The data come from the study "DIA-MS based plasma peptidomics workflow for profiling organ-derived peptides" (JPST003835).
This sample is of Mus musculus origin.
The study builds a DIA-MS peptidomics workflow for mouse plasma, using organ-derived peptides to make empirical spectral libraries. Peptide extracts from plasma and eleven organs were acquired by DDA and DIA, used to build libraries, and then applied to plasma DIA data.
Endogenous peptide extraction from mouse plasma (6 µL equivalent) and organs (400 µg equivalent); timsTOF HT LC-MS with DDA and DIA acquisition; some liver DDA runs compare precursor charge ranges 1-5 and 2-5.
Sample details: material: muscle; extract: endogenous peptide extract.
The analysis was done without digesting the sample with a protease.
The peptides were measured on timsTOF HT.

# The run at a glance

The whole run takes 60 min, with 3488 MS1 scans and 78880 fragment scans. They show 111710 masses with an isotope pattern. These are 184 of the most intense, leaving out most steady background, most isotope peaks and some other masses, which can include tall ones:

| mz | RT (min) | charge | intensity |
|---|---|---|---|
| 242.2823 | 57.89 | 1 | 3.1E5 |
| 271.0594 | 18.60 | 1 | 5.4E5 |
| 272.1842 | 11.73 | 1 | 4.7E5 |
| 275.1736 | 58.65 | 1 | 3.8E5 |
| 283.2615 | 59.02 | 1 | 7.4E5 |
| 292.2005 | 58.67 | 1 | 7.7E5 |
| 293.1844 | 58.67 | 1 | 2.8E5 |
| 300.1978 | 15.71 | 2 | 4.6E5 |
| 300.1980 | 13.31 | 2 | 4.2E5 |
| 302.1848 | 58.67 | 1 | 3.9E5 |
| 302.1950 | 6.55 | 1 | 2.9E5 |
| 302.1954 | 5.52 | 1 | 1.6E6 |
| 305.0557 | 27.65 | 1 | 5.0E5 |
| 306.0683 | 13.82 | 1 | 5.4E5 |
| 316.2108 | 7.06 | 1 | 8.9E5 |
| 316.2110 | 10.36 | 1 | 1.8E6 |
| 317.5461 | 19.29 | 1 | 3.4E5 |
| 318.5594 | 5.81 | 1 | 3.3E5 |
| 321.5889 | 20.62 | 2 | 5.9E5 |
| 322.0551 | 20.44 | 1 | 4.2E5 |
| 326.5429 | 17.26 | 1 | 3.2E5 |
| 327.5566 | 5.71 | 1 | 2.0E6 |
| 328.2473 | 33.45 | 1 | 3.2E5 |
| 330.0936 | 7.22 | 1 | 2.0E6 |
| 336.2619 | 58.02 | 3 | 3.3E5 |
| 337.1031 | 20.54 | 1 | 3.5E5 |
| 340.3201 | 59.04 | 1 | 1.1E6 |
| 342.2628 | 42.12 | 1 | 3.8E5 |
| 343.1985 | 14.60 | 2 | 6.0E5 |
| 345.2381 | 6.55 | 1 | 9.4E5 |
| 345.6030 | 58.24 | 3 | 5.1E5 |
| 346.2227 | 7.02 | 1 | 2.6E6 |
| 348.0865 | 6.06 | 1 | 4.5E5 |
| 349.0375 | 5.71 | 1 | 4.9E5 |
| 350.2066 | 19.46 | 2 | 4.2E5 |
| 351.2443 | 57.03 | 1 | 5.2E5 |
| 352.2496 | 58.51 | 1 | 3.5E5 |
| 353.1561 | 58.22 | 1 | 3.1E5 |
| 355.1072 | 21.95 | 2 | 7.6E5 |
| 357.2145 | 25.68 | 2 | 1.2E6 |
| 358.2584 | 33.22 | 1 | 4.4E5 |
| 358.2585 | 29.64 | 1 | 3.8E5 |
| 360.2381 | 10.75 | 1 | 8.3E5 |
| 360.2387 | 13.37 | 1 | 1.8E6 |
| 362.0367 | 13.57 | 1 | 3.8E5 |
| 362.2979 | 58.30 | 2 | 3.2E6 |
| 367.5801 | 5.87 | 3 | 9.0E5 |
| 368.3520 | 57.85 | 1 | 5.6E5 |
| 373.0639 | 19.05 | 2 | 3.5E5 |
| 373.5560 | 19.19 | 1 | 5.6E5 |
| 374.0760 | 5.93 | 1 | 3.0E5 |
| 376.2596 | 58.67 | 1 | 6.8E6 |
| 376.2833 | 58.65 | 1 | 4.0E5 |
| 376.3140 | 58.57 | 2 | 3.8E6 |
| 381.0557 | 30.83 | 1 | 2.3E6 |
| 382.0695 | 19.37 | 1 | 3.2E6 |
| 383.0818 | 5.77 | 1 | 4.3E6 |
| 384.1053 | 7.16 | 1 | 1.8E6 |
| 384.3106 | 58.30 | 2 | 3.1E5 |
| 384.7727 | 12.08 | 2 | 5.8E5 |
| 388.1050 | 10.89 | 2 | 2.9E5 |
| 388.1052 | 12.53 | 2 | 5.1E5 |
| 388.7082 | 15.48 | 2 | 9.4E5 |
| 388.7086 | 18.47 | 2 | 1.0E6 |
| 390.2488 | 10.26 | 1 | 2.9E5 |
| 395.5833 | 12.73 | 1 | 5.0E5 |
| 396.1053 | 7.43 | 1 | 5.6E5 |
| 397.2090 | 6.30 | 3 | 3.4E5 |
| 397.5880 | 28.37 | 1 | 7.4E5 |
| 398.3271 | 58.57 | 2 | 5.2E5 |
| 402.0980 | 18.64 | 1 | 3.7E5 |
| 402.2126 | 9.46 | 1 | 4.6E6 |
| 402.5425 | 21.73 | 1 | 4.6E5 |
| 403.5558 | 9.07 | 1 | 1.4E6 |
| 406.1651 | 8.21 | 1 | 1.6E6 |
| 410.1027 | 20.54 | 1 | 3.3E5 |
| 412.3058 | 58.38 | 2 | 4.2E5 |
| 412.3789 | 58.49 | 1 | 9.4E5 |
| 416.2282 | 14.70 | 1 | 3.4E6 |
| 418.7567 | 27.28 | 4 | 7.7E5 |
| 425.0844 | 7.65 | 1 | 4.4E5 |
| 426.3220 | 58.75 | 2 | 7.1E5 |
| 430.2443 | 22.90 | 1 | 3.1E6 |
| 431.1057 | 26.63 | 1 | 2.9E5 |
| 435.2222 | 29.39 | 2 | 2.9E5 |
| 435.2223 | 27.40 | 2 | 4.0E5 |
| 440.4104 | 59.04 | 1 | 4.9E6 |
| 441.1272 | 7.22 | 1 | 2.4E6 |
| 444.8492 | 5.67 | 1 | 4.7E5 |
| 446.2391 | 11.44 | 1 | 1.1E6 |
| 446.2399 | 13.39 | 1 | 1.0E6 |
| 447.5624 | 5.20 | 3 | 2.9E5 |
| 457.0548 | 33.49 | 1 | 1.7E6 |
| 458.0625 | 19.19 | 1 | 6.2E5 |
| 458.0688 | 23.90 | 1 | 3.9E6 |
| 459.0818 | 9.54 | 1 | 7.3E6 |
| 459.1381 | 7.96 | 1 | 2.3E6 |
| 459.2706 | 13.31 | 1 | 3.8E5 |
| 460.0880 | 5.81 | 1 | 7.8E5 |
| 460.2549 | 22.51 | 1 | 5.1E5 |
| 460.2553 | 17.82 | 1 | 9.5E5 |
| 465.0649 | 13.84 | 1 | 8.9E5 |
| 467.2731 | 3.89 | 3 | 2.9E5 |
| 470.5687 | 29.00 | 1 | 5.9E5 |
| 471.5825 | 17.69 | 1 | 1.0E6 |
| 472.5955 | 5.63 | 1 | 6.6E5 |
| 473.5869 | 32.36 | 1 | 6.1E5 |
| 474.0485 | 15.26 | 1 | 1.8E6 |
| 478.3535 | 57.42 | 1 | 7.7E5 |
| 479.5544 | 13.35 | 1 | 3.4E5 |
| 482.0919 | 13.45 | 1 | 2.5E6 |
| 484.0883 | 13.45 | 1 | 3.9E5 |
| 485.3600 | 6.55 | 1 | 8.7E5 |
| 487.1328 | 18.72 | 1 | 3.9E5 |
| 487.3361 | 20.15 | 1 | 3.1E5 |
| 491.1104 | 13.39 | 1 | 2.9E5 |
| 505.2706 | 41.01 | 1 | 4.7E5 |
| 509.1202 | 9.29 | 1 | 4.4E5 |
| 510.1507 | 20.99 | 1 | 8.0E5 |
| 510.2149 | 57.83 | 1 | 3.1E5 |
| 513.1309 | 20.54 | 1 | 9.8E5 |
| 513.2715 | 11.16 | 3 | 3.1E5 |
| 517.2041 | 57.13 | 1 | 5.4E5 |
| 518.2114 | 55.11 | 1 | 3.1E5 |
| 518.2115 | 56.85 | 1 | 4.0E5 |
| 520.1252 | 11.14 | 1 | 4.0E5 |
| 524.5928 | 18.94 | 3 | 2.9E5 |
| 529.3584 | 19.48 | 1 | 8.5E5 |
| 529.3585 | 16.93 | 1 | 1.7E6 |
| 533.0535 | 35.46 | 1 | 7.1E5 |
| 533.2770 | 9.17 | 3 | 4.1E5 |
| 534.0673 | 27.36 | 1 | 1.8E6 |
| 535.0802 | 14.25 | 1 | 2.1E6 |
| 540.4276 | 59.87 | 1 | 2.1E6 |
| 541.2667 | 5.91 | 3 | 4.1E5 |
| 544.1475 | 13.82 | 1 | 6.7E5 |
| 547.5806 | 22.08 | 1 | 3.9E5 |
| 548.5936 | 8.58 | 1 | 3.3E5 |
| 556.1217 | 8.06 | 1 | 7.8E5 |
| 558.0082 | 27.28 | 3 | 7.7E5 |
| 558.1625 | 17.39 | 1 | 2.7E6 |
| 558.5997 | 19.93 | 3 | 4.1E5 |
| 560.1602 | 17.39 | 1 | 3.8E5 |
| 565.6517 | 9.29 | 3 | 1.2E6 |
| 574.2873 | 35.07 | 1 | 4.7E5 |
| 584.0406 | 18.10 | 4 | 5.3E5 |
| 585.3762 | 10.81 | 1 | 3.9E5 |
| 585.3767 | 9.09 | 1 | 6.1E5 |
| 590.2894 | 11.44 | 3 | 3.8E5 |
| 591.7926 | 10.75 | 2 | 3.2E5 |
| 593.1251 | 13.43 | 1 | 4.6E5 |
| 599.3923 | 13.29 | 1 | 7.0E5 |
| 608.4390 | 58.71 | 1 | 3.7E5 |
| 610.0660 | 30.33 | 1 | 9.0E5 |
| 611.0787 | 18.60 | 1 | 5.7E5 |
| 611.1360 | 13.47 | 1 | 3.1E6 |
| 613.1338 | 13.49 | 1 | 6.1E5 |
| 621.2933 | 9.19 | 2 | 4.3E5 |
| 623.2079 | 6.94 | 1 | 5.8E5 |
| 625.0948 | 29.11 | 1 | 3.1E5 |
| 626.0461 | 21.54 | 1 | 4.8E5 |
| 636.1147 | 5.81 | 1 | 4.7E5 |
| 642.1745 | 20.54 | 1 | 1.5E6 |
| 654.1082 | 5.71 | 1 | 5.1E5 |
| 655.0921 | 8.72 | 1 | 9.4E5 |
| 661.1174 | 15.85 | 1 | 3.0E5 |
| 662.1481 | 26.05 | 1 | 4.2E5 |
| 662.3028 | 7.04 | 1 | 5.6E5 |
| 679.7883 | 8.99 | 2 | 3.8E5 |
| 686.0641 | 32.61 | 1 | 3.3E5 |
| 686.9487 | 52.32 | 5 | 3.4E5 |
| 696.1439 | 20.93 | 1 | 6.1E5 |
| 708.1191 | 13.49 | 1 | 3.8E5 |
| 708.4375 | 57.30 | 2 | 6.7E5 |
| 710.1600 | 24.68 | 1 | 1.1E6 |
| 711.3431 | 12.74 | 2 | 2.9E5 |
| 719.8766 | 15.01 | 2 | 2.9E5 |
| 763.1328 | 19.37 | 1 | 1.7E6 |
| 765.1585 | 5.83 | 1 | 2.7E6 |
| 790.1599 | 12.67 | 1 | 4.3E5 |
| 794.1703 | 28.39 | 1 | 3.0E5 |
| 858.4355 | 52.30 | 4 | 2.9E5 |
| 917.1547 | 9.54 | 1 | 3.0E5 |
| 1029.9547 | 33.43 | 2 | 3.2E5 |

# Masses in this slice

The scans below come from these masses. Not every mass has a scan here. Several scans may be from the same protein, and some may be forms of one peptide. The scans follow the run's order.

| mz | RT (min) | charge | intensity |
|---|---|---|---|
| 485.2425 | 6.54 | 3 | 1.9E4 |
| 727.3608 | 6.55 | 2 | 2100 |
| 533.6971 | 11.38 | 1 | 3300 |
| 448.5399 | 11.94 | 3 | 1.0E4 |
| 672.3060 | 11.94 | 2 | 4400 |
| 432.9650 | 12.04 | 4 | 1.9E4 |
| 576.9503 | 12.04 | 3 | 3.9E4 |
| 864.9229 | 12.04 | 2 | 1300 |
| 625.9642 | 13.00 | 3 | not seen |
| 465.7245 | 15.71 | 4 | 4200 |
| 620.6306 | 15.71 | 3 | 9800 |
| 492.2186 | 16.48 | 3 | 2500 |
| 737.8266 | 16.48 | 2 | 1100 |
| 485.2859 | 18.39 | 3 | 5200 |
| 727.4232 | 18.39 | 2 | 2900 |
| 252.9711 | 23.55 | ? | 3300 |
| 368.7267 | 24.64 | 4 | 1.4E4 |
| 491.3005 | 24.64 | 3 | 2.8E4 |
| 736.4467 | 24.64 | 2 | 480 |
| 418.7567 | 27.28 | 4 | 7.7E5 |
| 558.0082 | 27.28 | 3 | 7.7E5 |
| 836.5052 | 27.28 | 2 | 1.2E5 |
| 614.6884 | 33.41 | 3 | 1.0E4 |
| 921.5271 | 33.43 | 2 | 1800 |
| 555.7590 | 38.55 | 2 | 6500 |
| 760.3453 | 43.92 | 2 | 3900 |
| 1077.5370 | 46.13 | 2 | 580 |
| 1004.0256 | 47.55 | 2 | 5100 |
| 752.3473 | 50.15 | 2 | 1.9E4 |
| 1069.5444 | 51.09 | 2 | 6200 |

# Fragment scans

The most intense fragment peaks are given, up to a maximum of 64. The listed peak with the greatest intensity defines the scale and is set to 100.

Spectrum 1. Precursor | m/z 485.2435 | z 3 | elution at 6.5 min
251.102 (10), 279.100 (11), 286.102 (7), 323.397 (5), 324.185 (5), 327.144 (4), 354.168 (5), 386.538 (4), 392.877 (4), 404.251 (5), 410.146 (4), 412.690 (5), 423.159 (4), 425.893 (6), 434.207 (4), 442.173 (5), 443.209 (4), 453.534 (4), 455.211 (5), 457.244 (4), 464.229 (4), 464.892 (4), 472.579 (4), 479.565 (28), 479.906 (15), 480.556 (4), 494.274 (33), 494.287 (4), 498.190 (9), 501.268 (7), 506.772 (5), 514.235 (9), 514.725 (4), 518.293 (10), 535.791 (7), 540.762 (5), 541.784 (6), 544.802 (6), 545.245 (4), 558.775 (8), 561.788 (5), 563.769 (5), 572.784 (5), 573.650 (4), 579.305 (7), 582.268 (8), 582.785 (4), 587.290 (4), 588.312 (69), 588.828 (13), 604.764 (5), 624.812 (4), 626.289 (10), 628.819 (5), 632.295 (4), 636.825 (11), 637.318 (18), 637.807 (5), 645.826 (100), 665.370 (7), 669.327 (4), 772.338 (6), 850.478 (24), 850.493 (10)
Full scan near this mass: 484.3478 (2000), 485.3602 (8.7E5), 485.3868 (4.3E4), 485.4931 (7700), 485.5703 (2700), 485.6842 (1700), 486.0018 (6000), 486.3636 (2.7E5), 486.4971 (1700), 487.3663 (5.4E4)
Proposed sequence: YDSTHGKFNGTVK (firm, 99%)
Source protein: Glyceraldehyde-3-phosphate dehydrogenase (Gapdh, P16858)
Fragment ions:
251.102  a2
279.100  b2
324.185  y6-H2O^2
404.251  y4
479.565  prec-NH3^3
494.274  y9^2
501.268  y5-NH3
518.293  y5
535.791  y10-H2O^2
544.802  y10^2
545.245  b10-H2O^2
579.305  y11-H2O^2
588.312  y11^2
604.764  b11^2
636.825  y12-H2O^2
637.318  y12-NH3^2
645.826  y12^2
665.370  y6
772.338  b7-NH3
850.478  y8

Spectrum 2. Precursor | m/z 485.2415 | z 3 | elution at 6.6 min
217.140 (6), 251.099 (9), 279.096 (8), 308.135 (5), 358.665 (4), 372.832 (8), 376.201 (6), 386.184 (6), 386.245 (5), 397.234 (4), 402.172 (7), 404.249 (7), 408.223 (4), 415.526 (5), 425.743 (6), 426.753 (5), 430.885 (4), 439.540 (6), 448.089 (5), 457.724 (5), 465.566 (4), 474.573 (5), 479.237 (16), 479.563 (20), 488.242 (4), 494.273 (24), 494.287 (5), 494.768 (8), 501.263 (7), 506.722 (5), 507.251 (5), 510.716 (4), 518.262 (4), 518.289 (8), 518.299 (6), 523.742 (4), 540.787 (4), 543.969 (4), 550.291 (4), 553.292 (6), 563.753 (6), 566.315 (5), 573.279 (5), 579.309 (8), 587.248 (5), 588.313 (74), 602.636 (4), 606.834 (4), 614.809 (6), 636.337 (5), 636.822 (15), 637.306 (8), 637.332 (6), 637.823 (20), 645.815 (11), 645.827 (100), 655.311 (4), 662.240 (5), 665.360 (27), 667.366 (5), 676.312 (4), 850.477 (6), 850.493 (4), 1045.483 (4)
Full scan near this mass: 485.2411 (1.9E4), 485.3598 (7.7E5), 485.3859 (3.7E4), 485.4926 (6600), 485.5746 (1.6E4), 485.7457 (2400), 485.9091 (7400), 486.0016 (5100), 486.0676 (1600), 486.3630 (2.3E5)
The same precursor as scan 1 and at about the same time. Shared peaks include that scan's b2, y4, y5, y6, y8, y9^2, y11^2 and y12^2.
Proposed sequence: YDSTHGKFNGTVK (firm, 99%)
Source protein: Glyceraldehyde-3-phosphate dehydrogenase (Gapdh, P16858)
Fragment ions:
251.099  a2
279.096  b2
386.245  y4-H2O
397.234  y7^2
404.249  y4
425.743  y8^2
430.885  y12^3
479.237  prec-H2O^3
479.563  prec-NH3^3
494.273  y9^2
501.263  y5-NH3
518.289  y5
579.309  y11-H2O^2
588.313  y11^2
636.822  y12-H2O^2
637.306  y12-NH3^2
645.827  y12^2
665.360  y6
850.477  y8

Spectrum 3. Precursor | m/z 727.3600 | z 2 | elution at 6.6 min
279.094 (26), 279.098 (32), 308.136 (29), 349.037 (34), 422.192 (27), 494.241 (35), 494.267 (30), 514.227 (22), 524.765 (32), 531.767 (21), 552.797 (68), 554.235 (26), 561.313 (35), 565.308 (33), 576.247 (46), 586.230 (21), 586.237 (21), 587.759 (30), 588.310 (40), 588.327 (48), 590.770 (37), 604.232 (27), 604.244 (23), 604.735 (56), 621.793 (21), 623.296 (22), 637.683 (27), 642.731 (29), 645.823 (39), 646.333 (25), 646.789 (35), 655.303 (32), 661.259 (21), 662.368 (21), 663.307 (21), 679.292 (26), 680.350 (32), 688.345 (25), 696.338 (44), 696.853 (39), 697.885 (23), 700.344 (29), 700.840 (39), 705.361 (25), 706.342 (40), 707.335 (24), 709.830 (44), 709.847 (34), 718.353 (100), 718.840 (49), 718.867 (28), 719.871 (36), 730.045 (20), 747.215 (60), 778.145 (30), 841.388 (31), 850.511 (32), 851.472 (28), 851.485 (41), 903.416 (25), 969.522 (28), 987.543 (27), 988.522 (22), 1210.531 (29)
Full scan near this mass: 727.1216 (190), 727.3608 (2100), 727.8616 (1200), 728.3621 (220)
Same neutral mass as scan 2, at another charge and at about the same time. Recurring here: that scan's b2, y9^2, y11^2 and y12^2.
Proposed sequence: YDSTHGKFNGTVK (firm, 99%)
Source protein: Glyceraldehyde-3-phosphate dehydrogenase (Gapdh, P16858)
Fragment ions:
279.098  b2
494.267  y9^2
554.235  b10^2
586.230  b5-H2O
588.310  y11^2
604.232  b5
645.823  y12^2
661.259  b6
718.353  prec-H2O^2
718.840  prec-NH3^2
969.522  y9-H2O
987.543  y9

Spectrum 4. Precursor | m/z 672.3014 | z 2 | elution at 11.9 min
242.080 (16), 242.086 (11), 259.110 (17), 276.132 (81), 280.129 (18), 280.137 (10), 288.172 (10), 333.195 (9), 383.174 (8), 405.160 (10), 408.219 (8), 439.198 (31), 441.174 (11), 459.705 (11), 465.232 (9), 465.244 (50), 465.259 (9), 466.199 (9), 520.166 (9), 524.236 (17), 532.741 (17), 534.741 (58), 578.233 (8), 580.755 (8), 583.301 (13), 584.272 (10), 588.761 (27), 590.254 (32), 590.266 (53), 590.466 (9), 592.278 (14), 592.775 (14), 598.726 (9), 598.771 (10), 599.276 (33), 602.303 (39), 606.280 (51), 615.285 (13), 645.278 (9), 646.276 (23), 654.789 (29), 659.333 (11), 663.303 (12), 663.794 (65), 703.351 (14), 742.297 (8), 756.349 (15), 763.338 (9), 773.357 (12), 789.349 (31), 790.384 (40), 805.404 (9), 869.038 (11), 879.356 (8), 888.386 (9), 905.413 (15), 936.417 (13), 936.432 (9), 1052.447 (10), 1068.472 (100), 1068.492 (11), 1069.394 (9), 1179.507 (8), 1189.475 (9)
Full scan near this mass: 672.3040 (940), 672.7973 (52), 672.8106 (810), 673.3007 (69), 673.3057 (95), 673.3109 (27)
Proposed sequence: FQYDSTHGKFN (firm, 99%)
Source protein: Glyceraldehyde-3-phosphate dehydrogenase (Gapdh, P16858)
Fragment ions:
259.110  b2-NH3
276.132  b2
280.129  y2
408.219  y3
439.198  b3
441.174  int(DSTH)
465.244  y4
524.236  b9-NH3^2
532.741  b9^2
534.741  y9^2
590.254  y10-NH3^2
598.771  y10^2
602.303  y5
606.280  b10^2
663.303  prec-H2O^2
663.794  prec-NH3^2
703.351  y6
742.297  b6
773.357  y7-NH3
790.384  y7
879.356  b7
888.386  y8-NH3
905.413  y8
1068.472  y9
1179.507  y10-NH3

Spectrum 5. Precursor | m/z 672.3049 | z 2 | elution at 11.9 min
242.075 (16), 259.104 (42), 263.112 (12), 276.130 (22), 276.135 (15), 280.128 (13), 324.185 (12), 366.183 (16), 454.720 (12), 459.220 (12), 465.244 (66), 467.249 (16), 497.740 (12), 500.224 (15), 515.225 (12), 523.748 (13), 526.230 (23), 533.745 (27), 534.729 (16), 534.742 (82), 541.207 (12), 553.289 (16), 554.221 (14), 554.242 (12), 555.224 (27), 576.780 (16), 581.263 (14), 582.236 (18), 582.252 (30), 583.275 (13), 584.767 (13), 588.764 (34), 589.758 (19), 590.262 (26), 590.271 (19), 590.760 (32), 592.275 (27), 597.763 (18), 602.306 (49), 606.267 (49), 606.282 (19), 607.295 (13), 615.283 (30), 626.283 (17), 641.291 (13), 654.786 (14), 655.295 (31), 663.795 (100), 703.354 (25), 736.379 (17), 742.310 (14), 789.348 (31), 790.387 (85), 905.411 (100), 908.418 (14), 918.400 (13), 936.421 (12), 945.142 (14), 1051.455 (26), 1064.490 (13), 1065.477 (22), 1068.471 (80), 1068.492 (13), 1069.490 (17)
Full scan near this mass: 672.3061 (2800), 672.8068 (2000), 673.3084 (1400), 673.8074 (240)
The same precursor as scan 4 and at about the same time. Shared peaks include scan 4's y2, y4, y5, y6, y7, y8, y9 and y9^2.
Proposed sequence: FQYDSTHGKFN (firm, 99%)
Source protein: Glyceraldehyde-3-phosphate dehydrogenase (Gapdh, P16858)
Fragment ions:
259.104  b2-NH3
276.135  b2
280.128  y2
465.244  y4
523.748  b9-H2O^2
526.230  y9-NH3^2
534.742  y9^2
554.221  b4
589.758  y10-H2O^2
590.262  y10-NH3^2
590.760  y10-NH3^2 isotope
597.763  b10-NH3^2
602.306  y5
606.282  b10^2
663.795  prec-NH3^2
703.354  y6
742.310  b6
790.387  y7
905.411  y8
1051.455  y9-NH3
1064.490  b9
1068.471  y9

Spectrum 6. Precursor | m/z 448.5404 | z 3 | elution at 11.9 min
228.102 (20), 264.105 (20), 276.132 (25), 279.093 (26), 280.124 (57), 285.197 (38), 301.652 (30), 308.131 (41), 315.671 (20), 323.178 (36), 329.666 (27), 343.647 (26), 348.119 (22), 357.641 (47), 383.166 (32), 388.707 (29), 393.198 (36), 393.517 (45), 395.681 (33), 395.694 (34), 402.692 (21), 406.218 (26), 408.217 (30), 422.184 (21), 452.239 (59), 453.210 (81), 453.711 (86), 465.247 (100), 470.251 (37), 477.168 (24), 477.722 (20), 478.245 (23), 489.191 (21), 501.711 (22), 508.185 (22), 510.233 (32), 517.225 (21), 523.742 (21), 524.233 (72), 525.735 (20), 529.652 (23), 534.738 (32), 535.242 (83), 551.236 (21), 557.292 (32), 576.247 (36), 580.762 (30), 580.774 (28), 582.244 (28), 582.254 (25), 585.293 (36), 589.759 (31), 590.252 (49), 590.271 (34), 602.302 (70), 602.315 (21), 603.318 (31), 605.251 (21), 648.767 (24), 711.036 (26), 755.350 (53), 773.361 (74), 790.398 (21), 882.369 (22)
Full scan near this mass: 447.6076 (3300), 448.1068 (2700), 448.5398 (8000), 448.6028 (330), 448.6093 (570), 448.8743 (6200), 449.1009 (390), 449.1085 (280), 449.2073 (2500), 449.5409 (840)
The same neutral mass as scan 5, at another charge and at about the same time. Shared peaks include scan 5's b2, y2, y4, y5, y7 and y9^2.
Proposed sequence: FQYDSTHGKFN (firm, 99%)
Source protein: Glyceraldehyde-3-phosphate dehydrogenase (Gapdh, P16858)
Fragment ions:
276.132  b2
280.124  y2
301.652  y5^2
383.166  int(STHG)
395.694  y7^2
408.217  y3
453.210  y8^2
453.711  y8^2 isotope
465.247  y4
470.251  int(HGKF)
523.742  b9-H2O^2
524.233  b9-NH3^2
525.735  y9-H2O^2
534.738  y9^2
589.759  y10-H2O^2
590.252  y10-NH3^2
602.302  y5
773.361  y7-NH3
790.398  y7

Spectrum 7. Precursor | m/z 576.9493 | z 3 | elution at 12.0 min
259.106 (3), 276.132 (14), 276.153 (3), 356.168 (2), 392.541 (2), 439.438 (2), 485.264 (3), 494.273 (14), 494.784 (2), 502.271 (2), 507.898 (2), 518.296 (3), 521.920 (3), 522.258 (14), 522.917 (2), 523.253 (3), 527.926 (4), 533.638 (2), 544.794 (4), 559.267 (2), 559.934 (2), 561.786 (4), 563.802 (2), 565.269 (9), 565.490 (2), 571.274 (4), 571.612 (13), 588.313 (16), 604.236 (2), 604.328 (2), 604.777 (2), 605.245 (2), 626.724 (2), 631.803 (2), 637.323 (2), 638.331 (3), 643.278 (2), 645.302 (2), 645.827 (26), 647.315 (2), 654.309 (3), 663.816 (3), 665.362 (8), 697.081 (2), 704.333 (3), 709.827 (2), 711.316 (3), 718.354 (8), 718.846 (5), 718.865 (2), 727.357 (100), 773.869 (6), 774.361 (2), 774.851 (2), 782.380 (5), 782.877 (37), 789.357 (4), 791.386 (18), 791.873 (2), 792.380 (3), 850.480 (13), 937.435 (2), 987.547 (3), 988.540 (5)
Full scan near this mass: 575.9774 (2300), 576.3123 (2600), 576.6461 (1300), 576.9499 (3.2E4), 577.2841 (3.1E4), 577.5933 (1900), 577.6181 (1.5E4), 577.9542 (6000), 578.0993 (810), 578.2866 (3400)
Compared with scan 1, the neutral mass is about 275.12 Da heavier. Recurring here: that scan's y5, y6, y8, y9^2, y10^2, y11^2 and y12^2.
Proposed sequence: FQYDSTHGKFNGTVK (firm, 99%)
Source protein: Glyceraldehyde-3-phosphate dehydrogenase (Gapdh, P16858)
Fragment ions:
259.106  b2-NH3
276.132  b2
485.264  y9-H2O^2
494.273  y9^2
518.296  y5
527.926  y14^3
544.794  y10^2
571.274  prec-NH3^3
588.313  y11^2
645.827  y12^2
665.362  y6
718.354  y13-H2O^2
718.846  y13-NH3^2
727.357  y13^2
782.380  y14-H2O^2
791.386  y14^2
791.873  b14^2
792.380  b14^2 isotope
850.480  y8
987.547  y9

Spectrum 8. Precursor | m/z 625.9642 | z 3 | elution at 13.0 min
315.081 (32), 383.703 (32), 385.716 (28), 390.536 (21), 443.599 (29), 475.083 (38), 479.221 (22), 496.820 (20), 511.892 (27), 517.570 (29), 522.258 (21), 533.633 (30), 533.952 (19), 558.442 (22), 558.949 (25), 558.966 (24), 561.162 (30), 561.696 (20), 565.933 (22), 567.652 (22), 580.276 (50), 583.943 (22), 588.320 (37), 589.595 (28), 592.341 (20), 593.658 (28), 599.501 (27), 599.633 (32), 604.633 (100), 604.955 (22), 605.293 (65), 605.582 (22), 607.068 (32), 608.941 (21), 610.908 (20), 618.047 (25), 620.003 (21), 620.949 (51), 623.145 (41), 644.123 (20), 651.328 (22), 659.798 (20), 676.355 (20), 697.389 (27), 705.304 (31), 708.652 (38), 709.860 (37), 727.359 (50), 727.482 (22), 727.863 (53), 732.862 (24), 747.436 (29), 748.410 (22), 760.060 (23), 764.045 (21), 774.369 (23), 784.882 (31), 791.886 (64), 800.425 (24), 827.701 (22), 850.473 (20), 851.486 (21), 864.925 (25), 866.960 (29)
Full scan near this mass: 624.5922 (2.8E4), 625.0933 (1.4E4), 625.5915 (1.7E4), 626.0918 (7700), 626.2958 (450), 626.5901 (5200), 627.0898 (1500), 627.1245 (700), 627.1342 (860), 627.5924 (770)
Against scan 7, this peptide measures about 147.04 Da heavier. Recurring here: that scan's y8, y11^2 and y13^2. Moved by the same mass, divided by the ion's charge: that scan's y14^2 to 864.925 (y15^2 here).
Proposed sequence: M[+15.9949]FQYDSTHGKFNGTVK (good, 90%)
Source protein: Glyceraldehyde-3-phosphate dehydrogenase (Gapdh, P16858)
Fragment ions:
588.320  y11^2
604.633  prec-CH4SO^3
727.359  y13^2
727.863  y13^2 isotope
850.473  y8
864.925  y15^2

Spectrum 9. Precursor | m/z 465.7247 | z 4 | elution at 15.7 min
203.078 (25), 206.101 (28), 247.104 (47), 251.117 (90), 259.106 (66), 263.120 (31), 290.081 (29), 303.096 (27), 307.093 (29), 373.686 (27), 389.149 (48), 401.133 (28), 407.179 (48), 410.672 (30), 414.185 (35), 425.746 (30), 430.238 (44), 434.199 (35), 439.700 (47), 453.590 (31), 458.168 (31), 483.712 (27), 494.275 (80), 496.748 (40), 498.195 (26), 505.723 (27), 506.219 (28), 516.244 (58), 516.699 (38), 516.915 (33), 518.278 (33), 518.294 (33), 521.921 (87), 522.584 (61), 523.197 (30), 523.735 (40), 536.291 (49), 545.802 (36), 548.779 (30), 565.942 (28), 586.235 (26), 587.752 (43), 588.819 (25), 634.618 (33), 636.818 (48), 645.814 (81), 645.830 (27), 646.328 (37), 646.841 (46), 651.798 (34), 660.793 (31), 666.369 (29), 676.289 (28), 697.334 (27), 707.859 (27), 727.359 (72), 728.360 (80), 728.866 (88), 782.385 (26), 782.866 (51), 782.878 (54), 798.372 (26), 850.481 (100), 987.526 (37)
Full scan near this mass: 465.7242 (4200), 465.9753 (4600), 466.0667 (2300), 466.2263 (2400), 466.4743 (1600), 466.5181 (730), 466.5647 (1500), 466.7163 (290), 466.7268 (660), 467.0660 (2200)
Against scan 7, this peptide measures about 131.04 Da heavier. The peaks in common include that scan's y5, y8, y9, y9^2, y12^2 and y13^2. Moved by the same mass: that scan's b2 to 407.179 (b3 here).
Proposed sequence: MFQYDSTHGKFNGTVK (good, 90%)
Source protein: Glyceraldehyde-3-phosphate dehydrogenase (Gapdh, P16858)
Fragment ions:
251.117  a2
407.179  b3
425.746  y8^2
494.275  y9^2
518.294  y5
536.291  y10-NH3^2
636.818  y12-H2O^2
645.830  y12^2
646.328  y12^2 isotope
727.359  y13^2
782.385  y14-H2O^2
782.878  y14-NH3^2
850.481  y8
987.526  y9

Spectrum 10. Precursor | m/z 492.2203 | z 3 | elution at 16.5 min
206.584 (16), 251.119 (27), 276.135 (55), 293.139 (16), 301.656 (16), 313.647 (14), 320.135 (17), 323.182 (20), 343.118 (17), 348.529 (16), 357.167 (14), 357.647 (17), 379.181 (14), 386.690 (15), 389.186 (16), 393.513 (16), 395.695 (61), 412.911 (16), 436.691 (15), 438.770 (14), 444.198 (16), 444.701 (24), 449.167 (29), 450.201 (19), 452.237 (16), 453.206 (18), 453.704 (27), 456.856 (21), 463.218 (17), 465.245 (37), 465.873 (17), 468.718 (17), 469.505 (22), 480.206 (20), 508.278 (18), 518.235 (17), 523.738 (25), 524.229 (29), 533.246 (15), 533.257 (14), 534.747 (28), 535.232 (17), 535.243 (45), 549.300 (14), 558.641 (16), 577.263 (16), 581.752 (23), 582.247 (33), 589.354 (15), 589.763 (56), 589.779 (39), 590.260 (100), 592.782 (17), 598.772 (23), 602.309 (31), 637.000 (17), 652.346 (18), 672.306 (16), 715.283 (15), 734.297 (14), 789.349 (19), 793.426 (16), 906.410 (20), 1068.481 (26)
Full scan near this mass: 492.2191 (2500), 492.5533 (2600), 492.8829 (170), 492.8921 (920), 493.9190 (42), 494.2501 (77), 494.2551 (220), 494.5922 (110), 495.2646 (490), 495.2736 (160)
Compared with scan 6, the neutral mass is about 131.04 Da heavier. Shared peaks include that scan's y4, y5, y5^2, y7^2, y8^2 and y9^2.
Proposed sequence: MFQYDSTHGKFN (firm, 99%)
Source protein: Glyceraldehyde-3-phosphate dehydrogenase (Gapdh, P16858)
Fragment ions:
251.119  a2
293.139  y5-NH3^2
301.656  y5^2
323.182  int(HGK)
379.181  a3
386.690  y7-H2O^2
395.695  y7^2
444.198  y8-H2O^2
444.701  y8-NH3^2
453.206  y8^2
465.245  y4
534.747  y9^2
589.763  y10-H2O^2
590.260  y10-NH3^2
598.772  y10^2
602.309  y5
672.306  y11^2
1068.481  y9

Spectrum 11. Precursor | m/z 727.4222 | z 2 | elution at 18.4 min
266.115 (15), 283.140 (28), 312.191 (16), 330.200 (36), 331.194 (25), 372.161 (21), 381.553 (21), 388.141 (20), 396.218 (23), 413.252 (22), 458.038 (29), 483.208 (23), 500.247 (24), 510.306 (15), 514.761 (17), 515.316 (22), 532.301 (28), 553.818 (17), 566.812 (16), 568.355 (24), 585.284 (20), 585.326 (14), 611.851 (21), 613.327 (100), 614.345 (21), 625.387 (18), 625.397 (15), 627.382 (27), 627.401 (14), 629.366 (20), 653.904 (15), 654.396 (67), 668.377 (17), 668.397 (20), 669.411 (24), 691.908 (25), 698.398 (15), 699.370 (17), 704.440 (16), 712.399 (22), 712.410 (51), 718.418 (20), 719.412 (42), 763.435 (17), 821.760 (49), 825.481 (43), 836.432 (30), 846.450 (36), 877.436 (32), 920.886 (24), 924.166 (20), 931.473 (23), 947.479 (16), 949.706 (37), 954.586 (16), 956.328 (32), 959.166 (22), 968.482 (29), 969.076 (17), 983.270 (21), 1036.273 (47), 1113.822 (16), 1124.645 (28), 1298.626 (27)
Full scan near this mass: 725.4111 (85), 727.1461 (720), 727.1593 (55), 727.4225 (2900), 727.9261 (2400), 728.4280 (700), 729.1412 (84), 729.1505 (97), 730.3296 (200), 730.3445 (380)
Proposed sequence: AENGKLVINGKPIT (firm, 99%)
Source protein: Glyceraldehyde-3-phosphate dehydrogenase (Gapdh, P16858)
Fragment ions:
312.191  y3-H2O
330.200  y3
413.252  b8^2
500.247  b5
515.316  y5
553.818  b11-H2O^2
613.327  b6
627.382  y12^2
629.366  y6
691.908  y13^2
712.399  b7
718.418  prec-H2O^2
825.481  b8
954.586  y9
1124.645  b11

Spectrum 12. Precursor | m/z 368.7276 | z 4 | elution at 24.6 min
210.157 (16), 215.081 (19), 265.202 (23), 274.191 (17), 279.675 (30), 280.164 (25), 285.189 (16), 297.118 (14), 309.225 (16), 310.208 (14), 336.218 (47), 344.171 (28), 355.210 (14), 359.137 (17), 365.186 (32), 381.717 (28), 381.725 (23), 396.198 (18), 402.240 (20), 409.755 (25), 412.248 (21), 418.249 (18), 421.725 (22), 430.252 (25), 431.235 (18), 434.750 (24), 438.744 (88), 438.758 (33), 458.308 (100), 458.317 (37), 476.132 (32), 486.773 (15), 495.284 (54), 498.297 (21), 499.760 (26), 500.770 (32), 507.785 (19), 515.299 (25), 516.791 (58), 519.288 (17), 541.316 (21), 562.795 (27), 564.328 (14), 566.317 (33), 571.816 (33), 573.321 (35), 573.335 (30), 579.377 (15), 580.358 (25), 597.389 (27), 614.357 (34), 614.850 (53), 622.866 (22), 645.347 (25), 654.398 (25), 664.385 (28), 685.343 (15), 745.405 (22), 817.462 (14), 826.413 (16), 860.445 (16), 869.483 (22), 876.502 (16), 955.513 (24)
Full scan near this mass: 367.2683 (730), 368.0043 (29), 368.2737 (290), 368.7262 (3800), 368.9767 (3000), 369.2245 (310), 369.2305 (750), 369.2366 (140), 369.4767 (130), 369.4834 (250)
Proposed sequence: VKVGVNGFGRIGRL (firm, 99%)
Source protein: Glyceraldehyde-3-phosphate dehydrogenase (Gapdh, P16858)
Fragment ions:
210.157  b2-H2O
309.225  b3-H2O
310.208  b3-NH3
336.218  y6^2
409.755  y7^2
458.308  y4
486.773  y9-NH3^2
495.284  y9^2
564.328  b11^2
573.335  y11^2
597.389  y5-NH3
614.357  y12-NH3^2
622.866  y12^2
654.398  b7

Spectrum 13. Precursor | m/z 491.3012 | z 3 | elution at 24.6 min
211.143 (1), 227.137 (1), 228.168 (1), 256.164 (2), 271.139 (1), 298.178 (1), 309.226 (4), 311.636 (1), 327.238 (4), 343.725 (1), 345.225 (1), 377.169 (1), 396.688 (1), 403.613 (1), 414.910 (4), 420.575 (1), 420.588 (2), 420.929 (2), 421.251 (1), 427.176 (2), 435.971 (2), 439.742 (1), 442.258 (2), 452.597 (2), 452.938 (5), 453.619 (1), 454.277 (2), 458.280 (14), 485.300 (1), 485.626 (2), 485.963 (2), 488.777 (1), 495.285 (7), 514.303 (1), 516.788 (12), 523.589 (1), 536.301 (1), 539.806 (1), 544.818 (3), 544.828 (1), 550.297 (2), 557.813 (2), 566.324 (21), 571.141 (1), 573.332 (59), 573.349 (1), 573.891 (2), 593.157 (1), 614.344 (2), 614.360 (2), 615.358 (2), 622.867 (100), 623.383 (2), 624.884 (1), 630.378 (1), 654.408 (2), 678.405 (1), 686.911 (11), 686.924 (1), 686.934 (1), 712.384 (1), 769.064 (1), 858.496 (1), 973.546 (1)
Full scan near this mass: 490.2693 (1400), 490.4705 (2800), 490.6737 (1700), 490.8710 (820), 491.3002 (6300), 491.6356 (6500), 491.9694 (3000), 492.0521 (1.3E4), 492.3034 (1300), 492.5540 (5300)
The same neutral mass as scan 12, at another charge and at about the same time. The peaks in common include scan 12's y9^2, y11^2 and y12^2.
Proposed sequence: VKVGVNGFGRIGRL (firm, 99%)
Source protein: Glyceraldehyde-3-phosphate dehydrogenase (Gapdh, P16858)
Fragment ions:
211.143  b2-NH3
228.168  b2
256.164  int(VGV)
271.139  int(GVN)
309.226  b3-H2O
327.238  b3
345.225  y3
458.280  y13^3
485.300  prec-H2O^3
485.626  prec-NH3^3
485.963  prec-NH3^3 isotope
495.285  y9^2
536.301  y10-NH3^2
544.818  y10^2
573.332  y11^2
614.344  y12-NH3^2
622.867  y12^2
654.408  y6-NH3
678.405  y13-NH3^2
686.911  y13^2
858.496  b9

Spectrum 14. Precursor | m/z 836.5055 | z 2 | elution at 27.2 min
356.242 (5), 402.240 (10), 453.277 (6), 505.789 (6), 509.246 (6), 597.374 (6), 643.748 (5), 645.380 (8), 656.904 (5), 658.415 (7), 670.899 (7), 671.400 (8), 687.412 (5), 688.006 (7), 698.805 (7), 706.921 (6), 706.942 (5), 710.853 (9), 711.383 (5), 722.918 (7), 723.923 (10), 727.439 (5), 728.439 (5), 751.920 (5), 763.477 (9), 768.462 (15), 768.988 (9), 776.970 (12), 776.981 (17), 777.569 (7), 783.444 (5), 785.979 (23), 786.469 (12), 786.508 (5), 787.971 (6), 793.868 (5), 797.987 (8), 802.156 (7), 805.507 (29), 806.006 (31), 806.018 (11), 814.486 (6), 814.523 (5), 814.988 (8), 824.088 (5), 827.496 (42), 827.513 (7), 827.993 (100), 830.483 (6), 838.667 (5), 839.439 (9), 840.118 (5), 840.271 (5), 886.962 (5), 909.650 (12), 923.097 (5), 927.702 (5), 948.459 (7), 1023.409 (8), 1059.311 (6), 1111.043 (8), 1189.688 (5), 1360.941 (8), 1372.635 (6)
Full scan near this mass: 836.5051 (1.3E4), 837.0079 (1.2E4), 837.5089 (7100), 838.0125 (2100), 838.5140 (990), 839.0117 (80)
Proposed sequence: VKVGVNGFGRIGRLVT (firm, 99%)
Source protein: Glyceraldehyde-3-phosphate dehydrogenase (Gapdh, P16858)
Fragment ions:
597.374  b6
658.415  y6
670.899  b13^2
671.400  b13^2 isotope
722.918  y14^2
727.439  b14^2
768.462  b15-NH3^2
776.970  b15^2
783.444  b8-H2O
814.523  y7
827.496  prec-H2O^2
827.993  prec-NH3^2
1189.688  y11

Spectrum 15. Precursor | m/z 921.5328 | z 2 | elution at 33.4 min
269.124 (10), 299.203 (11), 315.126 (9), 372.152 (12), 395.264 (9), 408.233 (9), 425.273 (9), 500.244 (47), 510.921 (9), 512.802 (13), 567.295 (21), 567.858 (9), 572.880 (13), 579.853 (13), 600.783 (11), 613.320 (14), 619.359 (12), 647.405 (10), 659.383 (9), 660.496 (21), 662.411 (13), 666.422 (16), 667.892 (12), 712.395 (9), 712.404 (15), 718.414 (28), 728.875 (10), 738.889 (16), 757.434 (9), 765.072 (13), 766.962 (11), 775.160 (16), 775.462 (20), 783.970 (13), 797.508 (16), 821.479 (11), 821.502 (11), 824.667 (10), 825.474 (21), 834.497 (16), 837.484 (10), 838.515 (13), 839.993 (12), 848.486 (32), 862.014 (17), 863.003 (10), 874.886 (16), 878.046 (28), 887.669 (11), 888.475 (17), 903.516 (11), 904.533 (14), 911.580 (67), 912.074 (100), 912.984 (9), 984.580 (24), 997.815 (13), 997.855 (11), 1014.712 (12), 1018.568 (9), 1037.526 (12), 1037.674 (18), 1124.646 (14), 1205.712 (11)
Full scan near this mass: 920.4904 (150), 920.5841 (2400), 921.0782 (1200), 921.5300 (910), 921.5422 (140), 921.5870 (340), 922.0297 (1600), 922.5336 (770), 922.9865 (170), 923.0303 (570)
Relative to scan 11, the neutral mass is about 388.22 Da heavier. Recurring here: that scan's b5, b6, b7, b8 and b11. Shifted by that mass, divided by the ion's charge: scan 11's y3 to 718.414 (y6 here), y5 to 903.516 (y8 here), y12^2 to 821.479 (y15^2 here).
Proposed sequence: AENGKLVINGKPITIFQ (firm, 99%)
Source protein: Glyceraldehyde-3-phosphate dehydrogenase (Gapdh, P16858)
Fragment ions:
299.203  int(GKL)
315.126  b3
372.152  b4
425.273  int(PITI)
500.244  b5
613.320  b6
659.383  b13-NH3^2
667.892  b13^2
712.395  b7
718.414  y6
821.479  y15^2
825.474  b8
839.993  b16-NH3^2
848.486  b16^2
903.516  y8
1124.646  b11

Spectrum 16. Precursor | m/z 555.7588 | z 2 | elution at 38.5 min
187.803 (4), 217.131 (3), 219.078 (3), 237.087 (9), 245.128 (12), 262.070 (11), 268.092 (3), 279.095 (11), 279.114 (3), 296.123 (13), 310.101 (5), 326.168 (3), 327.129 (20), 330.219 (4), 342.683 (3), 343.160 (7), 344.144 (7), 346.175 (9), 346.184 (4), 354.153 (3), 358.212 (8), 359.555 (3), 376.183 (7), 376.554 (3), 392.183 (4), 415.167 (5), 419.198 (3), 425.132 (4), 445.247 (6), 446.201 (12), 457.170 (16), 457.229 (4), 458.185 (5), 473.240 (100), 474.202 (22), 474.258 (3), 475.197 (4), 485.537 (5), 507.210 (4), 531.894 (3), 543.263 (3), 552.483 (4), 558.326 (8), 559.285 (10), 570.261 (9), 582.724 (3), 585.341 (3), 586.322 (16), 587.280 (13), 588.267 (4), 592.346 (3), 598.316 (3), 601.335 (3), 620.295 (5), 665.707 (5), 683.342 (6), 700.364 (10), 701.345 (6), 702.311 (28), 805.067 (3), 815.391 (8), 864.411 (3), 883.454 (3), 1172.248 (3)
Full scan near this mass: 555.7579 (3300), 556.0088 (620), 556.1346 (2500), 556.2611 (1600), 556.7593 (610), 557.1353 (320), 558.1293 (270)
Proposed sequence: NDPFIDLNY (firm, 99%)
Source protein: Glyceraldehyde-3-phosphate dehydrogenase (Gapdh, P16858)
Fragment ions:
279.095  y2-NH3
296.123  y2
310.101  b3-NH3
327.129  b3
343.160  int(DLN)
358.212  int(PFI)
376.183  int(FID)
392.183  y3-NH3
457.170  b4-NH3
473.240  int(DPFI)
507.210  y4-NH3
559.285  a5
586.322  int(PFIDL)
587.280  b5
620.295  y5-NH3
700.364  int(PFIDLN)
702.311  b6
815.391  b7
864.411  y7-NH3

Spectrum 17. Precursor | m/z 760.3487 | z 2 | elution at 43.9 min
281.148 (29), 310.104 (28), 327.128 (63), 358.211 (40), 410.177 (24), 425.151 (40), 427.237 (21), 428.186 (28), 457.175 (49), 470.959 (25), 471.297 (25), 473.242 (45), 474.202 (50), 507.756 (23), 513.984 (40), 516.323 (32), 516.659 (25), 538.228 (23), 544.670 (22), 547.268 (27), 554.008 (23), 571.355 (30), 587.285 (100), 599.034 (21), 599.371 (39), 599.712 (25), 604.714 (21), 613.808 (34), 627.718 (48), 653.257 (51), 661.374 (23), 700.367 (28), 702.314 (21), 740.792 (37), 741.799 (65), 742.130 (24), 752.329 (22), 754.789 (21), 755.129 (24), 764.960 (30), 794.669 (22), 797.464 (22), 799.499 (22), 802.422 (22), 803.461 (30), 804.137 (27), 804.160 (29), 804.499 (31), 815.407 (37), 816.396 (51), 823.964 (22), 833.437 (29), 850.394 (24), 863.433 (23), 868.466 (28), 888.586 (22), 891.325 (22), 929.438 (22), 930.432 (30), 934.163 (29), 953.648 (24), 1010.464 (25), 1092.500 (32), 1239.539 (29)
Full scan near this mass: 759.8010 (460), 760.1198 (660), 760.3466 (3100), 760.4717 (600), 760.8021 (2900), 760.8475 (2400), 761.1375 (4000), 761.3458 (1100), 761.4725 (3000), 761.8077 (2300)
Relative to scan 16, this peptide measures about 409.18 Da heavier. Shared peaks include that scan's b3, b5, b6 and b7.
Proposed sequence: NDPFIDLNYM[+15.9949]VY (firm, 99%)
Source protein: Glyceraldehyde-3-phosphate dehydrogenase (Gapdh, P16858)
Fragment ions:
281.148  y2
310.104  b3-NH3
327.128  b3
358.211  int(PFI)
410.177  y3-H2O
425.151  int(NYM[+15.9949])
428.186  y3
457.175  b4-NH3
473.242  int(DPFI)
474.202  b4
587.285  b5
700.367  int(PFIDLN)
702.314  b6
815.407  b7
929.438  b8
1092.500  b9
1239.539  b10

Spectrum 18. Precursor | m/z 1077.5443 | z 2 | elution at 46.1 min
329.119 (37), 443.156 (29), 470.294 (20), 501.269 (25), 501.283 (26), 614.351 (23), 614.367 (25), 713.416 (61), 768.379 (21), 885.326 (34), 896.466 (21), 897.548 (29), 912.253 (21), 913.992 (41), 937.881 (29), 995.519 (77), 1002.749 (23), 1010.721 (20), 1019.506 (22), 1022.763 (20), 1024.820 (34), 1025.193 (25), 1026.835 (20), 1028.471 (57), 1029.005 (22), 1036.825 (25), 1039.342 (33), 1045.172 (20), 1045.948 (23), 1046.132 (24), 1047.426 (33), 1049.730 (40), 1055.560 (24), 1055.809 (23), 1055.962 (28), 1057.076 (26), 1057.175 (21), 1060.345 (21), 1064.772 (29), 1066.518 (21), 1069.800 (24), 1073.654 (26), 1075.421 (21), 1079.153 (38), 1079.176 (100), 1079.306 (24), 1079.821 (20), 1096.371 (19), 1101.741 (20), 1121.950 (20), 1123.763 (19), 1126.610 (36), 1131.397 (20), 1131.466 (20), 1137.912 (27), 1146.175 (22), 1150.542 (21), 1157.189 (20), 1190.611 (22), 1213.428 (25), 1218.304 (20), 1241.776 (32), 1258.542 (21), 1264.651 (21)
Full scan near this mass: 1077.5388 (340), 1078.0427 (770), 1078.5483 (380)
Proposed sequence: SGKVEIVAINDPFIDLNYM[+15.9949] (good, 90%)
Source protein: Glyceraldehyde-3-phosphate dehydrogenase (Gapdh, P16858)
Fragment ions:
329.119  y2
443.156  y3
501.269  b5
614.351  b6
713.416  b7
897.548  b9
1028.471  y8
1126.610  b11

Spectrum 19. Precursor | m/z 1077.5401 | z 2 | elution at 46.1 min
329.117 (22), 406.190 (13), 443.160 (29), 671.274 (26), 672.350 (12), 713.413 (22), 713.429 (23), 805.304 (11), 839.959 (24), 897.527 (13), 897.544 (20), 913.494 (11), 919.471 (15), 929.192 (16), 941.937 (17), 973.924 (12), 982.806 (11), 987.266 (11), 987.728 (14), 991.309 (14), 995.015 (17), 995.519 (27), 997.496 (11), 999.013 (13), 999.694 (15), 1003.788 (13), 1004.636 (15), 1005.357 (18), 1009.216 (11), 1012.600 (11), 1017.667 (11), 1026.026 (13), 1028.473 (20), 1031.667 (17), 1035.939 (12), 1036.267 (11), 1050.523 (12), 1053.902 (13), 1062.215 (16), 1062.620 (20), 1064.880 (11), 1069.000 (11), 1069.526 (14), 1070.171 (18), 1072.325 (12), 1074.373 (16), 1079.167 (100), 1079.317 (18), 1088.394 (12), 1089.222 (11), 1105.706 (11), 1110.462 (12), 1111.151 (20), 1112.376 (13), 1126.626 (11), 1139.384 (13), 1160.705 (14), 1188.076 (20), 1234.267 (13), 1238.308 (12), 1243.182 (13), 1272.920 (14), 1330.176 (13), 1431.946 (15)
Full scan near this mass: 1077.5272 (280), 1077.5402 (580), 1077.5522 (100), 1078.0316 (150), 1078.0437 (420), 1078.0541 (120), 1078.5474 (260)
The same precursor as scan 18 and at about the same time. Shared peaks include scan 18's b7, b9, b11, y2, y3 and y8.
Proposed sequence: SGKVEIVAINDPFIDLNYM[+15.9949] (good, 90%)
Source protein: Glyceraldehyde-3-phosphate dehydrogenase (Gapdh, P16858)
Fragment ions:
329.117  y2
443.160  y3
671.274  y5
713.413  b7
897.544  b9
913.494  b17^2
995.015  b18^2
995.519  b18^2 isotope
1028.473  y8
1126.626  b11

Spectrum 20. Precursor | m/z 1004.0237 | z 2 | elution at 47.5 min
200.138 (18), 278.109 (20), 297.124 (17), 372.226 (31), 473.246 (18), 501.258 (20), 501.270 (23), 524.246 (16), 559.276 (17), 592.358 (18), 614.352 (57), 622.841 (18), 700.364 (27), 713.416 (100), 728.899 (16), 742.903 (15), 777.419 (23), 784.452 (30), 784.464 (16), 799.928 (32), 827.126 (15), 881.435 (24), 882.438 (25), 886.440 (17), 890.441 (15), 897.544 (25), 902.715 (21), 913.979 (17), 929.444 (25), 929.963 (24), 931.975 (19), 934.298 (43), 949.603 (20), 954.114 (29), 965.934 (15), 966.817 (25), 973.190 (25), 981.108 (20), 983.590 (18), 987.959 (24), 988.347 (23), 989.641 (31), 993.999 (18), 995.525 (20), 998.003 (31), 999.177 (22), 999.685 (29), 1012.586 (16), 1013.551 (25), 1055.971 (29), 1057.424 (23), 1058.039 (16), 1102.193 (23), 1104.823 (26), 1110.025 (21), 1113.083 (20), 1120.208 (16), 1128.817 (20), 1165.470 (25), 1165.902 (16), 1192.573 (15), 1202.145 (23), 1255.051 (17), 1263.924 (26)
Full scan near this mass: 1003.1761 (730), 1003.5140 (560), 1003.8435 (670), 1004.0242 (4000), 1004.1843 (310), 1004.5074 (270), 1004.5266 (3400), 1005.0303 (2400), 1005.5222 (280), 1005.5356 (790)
Compared with scan 19, this peptide measures about 147.03 Da lighter. The peaks in common include scan 19's b7 and b9. Moved by the same mass: that scan's y8 to 881.435 (y7 here).
Proposed sequence: SGKVEIVAINDPFIDLNY (good, 90%)
Source protein: Glyceraldehyde-3-phosphate dehydrogenase (Gapdh, P16858)
Fragment ions:
372.226  b4
501.270  b5
614.352  b6
700.364  int(PFIDLN)
713.416  b7
784.452  b8
799.928  b15^2
881.435  y7
882.438  y7 isotope
897.544  b9
995.525  prec-NH3^2

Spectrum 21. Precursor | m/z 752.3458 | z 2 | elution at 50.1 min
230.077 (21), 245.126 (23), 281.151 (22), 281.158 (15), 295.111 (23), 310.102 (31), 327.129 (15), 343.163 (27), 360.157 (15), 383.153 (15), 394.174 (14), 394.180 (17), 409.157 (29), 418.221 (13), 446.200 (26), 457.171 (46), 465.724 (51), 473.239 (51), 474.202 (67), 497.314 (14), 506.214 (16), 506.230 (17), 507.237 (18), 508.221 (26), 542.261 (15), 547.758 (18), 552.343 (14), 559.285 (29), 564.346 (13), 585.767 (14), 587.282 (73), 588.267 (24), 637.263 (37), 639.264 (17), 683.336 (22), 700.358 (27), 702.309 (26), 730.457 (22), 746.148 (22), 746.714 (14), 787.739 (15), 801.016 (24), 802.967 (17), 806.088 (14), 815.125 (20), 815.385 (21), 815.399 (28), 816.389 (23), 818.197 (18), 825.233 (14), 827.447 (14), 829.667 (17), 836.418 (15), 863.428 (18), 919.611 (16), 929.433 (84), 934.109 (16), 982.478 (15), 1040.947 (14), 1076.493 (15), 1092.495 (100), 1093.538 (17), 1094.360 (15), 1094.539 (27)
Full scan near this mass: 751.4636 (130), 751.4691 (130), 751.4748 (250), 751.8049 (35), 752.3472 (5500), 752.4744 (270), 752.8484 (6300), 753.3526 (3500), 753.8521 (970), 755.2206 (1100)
Against scan 17, this peptide measures about 16.01 Da lighter. Shared peaks include that scan's b3, b4, b5, b6, b7, b8, b9 and y2.
Proposed sequence: NDPFIDLNYMVY (firm, 99%)
Source protein: Glyceraldehyde-3-phosphate dehydrogenase (Gapdh, P16858)
Fragment ions:
230.077  b2
281.151  y2
310.102  b3-NH3
327.129  b3
343.163  int(DLN)
360.157  int(DPF)
394.180  y3-H2O
409.157  int(NYM)
446.200  a4
457.171  b4-NH3
473.239  int(DPFI)
474.202  b4
508.221  int(NYMV)
559.285  a5
587.282  b5
702.309  b6
815.399  b7
929.433  b8
1092.495  b9

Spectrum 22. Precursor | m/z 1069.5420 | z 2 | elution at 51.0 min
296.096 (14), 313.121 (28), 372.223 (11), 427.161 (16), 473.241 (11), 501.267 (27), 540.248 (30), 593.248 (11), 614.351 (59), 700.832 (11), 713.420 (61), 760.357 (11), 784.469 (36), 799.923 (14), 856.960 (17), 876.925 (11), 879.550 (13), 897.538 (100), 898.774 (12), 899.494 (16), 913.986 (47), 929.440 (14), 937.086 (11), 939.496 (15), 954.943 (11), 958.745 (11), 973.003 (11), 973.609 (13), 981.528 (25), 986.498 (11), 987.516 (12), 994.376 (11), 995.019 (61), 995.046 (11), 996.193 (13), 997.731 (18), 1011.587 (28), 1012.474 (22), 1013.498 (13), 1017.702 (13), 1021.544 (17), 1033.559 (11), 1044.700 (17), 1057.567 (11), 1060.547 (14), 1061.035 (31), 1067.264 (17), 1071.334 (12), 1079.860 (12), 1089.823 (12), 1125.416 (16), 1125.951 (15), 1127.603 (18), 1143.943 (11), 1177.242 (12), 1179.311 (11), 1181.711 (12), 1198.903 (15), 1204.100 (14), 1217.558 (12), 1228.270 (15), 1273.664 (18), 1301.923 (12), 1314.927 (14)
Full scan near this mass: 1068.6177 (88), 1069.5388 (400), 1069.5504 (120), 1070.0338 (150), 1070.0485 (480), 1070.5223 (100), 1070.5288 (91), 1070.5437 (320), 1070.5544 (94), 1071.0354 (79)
Against scan 19, the neutral mass is about 16.00 Da lighter. Shared peaks include scan 19's b7, b9 and b18^2. Moved by the same mass: that scan's y2 to 313.121, y3 to 427.161, y8 to 1012.474.
Proposed sequence: SGKVEIVAINDPFIDLNYM (firm, 99%)
Source protein: Glyceraldehyde-3-phosphate dehydrogenase (Gapdh, P16858)
Fragment ions:
313.121  y2
372.223  b4
427.161  y3
473.241  int(DPFI)
501.267  b5
540.248  y4
614.351  b6
713.420  b7
799.923  b15^2
897.538  b9
986.498  b18-NH3^2
995.019  b18^2
1011.587  b10
1012.474  y8
1060.547  prec-H2O^2
1061.035  prec-NH3^2

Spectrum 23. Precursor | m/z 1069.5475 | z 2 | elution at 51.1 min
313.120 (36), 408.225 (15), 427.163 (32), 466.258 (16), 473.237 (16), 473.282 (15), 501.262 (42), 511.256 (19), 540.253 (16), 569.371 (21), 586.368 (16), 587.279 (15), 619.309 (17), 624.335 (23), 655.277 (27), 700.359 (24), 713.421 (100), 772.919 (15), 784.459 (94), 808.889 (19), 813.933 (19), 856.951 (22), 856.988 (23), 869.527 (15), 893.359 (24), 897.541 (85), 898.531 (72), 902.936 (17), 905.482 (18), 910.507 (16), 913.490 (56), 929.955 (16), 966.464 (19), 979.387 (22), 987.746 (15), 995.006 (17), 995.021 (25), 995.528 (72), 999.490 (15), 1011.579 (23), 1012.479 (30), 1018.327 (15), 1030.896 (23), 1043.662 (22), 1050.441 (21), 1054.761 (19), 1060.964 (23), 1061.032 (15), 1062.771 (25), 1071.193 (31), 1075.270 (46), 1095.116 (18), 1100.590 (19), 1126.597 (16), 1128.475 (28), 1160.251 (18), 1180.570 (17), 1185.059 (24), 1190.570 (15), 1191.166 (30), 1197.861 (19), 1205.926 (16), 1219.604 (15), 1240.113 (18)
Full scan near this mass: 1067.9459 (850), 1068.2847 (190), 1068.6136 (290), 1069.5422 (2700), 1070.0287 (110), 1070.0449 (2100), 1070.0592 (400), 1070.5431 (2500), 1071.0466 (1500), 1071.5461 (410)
Same precursor as scan 22 and at about the same time. Recurring here: scan 22's b7, b9, b10, b18^2, y2, y3, y4 and y8.
Proposed sequence: SGKVEIVAINDPFIDLNYM (firm, 99%)
Source protein: Glyceraldehyde-3-phosphate dehydrogenase (Gapdh, P16858)
Fragment ions:
313.120  y2
427.163  y3
473.237  int(DPFI)
501.262  b5
540.253  y4
655.277  y5
713.421  b7
784.459  b8
897.541  b9
913.490  b17^2
995.021  b18^2
1011.579  b10
1012.479  y8
1061.032  prec-NH3^2
1126.597  b11

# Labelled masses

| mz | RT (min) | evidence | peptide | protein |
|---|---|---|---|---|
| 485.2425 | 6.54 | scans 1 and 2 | YDSTHGKFNGTVK | Gapdh |
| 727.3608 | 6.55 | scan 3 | YDSTHGKFNGTVK | Gapdh |
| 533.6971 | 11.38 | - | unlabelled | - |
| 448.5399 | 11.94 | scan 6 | FQYDSTHGKFN | Gapdh |
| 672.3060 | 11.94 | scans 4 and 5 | FQYDSTHGKFN | Gapdh |
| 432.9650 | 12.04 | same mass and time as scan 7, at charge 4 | FQYDSTHGKFNGTVK | Gapdh |
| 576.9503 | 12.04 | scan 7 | FQYDSTHGKFNGTVK | Gapdh |
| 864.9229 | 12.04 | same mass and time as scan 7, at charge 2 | FQYDSTHGKFNGTVK | Gapdh |
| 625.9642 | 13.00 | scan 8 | M[+15.9949]FQYDSTHGKFNGTVK | Gapdh |
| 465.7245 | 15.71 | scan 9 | MFQYDSTHGKFNGTVK | Gapdh |
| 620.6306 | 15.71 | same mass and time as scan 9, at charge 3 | MFQYDSTHGKFNGTVK | Gapdh |
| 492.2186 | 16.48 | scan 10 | MFQYDSTHGKFN | Gapdh |
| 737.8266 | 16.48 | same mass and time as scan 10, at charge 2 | MFQYDSTHGKFN | Gapdh |
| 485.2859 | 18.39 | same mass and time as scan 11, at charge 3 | AENGKLVINGKPIT | Gapdh |
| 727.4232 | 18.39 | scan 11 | AENGKLVINGKPIT | Gapdh |
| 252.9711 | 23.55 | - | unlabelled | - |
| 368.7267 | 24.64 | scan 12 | VKVGVNGFGRIGRL | Gapdh |
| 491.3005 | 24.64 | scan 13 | VKVGVNGFGRIGRL | Gapdh |
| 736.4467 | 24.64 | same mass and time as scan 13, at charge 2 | VKVGVNGFGRIGRL | Gapdh |
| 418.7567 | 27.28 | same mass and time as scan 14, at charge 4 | VKVGVNGFGRIGRLVT | Gapdh |
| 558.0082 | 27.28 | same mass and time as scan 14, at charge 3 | VKVGVNGFGRIGRLVT | Gapdh |
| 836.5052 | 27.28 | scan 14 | VKVGVNGFGRIGRLVT | Gapdh |
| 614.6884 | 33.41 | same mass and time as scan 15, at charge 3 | AENGKLVINGKPITIFQ | Gapdh |
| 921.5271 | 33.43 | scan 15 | AENGKLVINGKPITIFQ | Gapdh |
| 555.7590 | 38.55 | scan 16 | NDPFIDLNY | Gapdh |
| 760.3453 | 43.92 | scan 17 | NDPFIDLNYM[+15.9949]VY | Gapdh |
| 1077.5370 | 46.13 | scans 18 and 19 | SGKVEIVAINDPFIDLNYM[+15.9949] | Gapdh |
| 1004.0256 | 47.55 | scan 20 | SGKVEIVAINDPFIDLNY | Gapdh |
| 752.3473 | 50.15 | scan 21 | NDPFIDLNYMVY | Gapdh |
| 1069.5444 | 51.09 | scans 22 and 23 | SGKVEIVAINDPFIDLNYM | Gapdh |

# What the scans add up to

- Scans 1, 2, 3, 4, 5, 6, 7, 8, 9, 10, 11, 12, 13, 14, 15, 16, 17, 18, 19, 20, 21, 22 and 23: 13 peptides of Glyceraldehyde-3-phosphate dehydrogenase (Gapdh, P16858). These scans cover residues 2-17 and 23-76 of its 333 residues.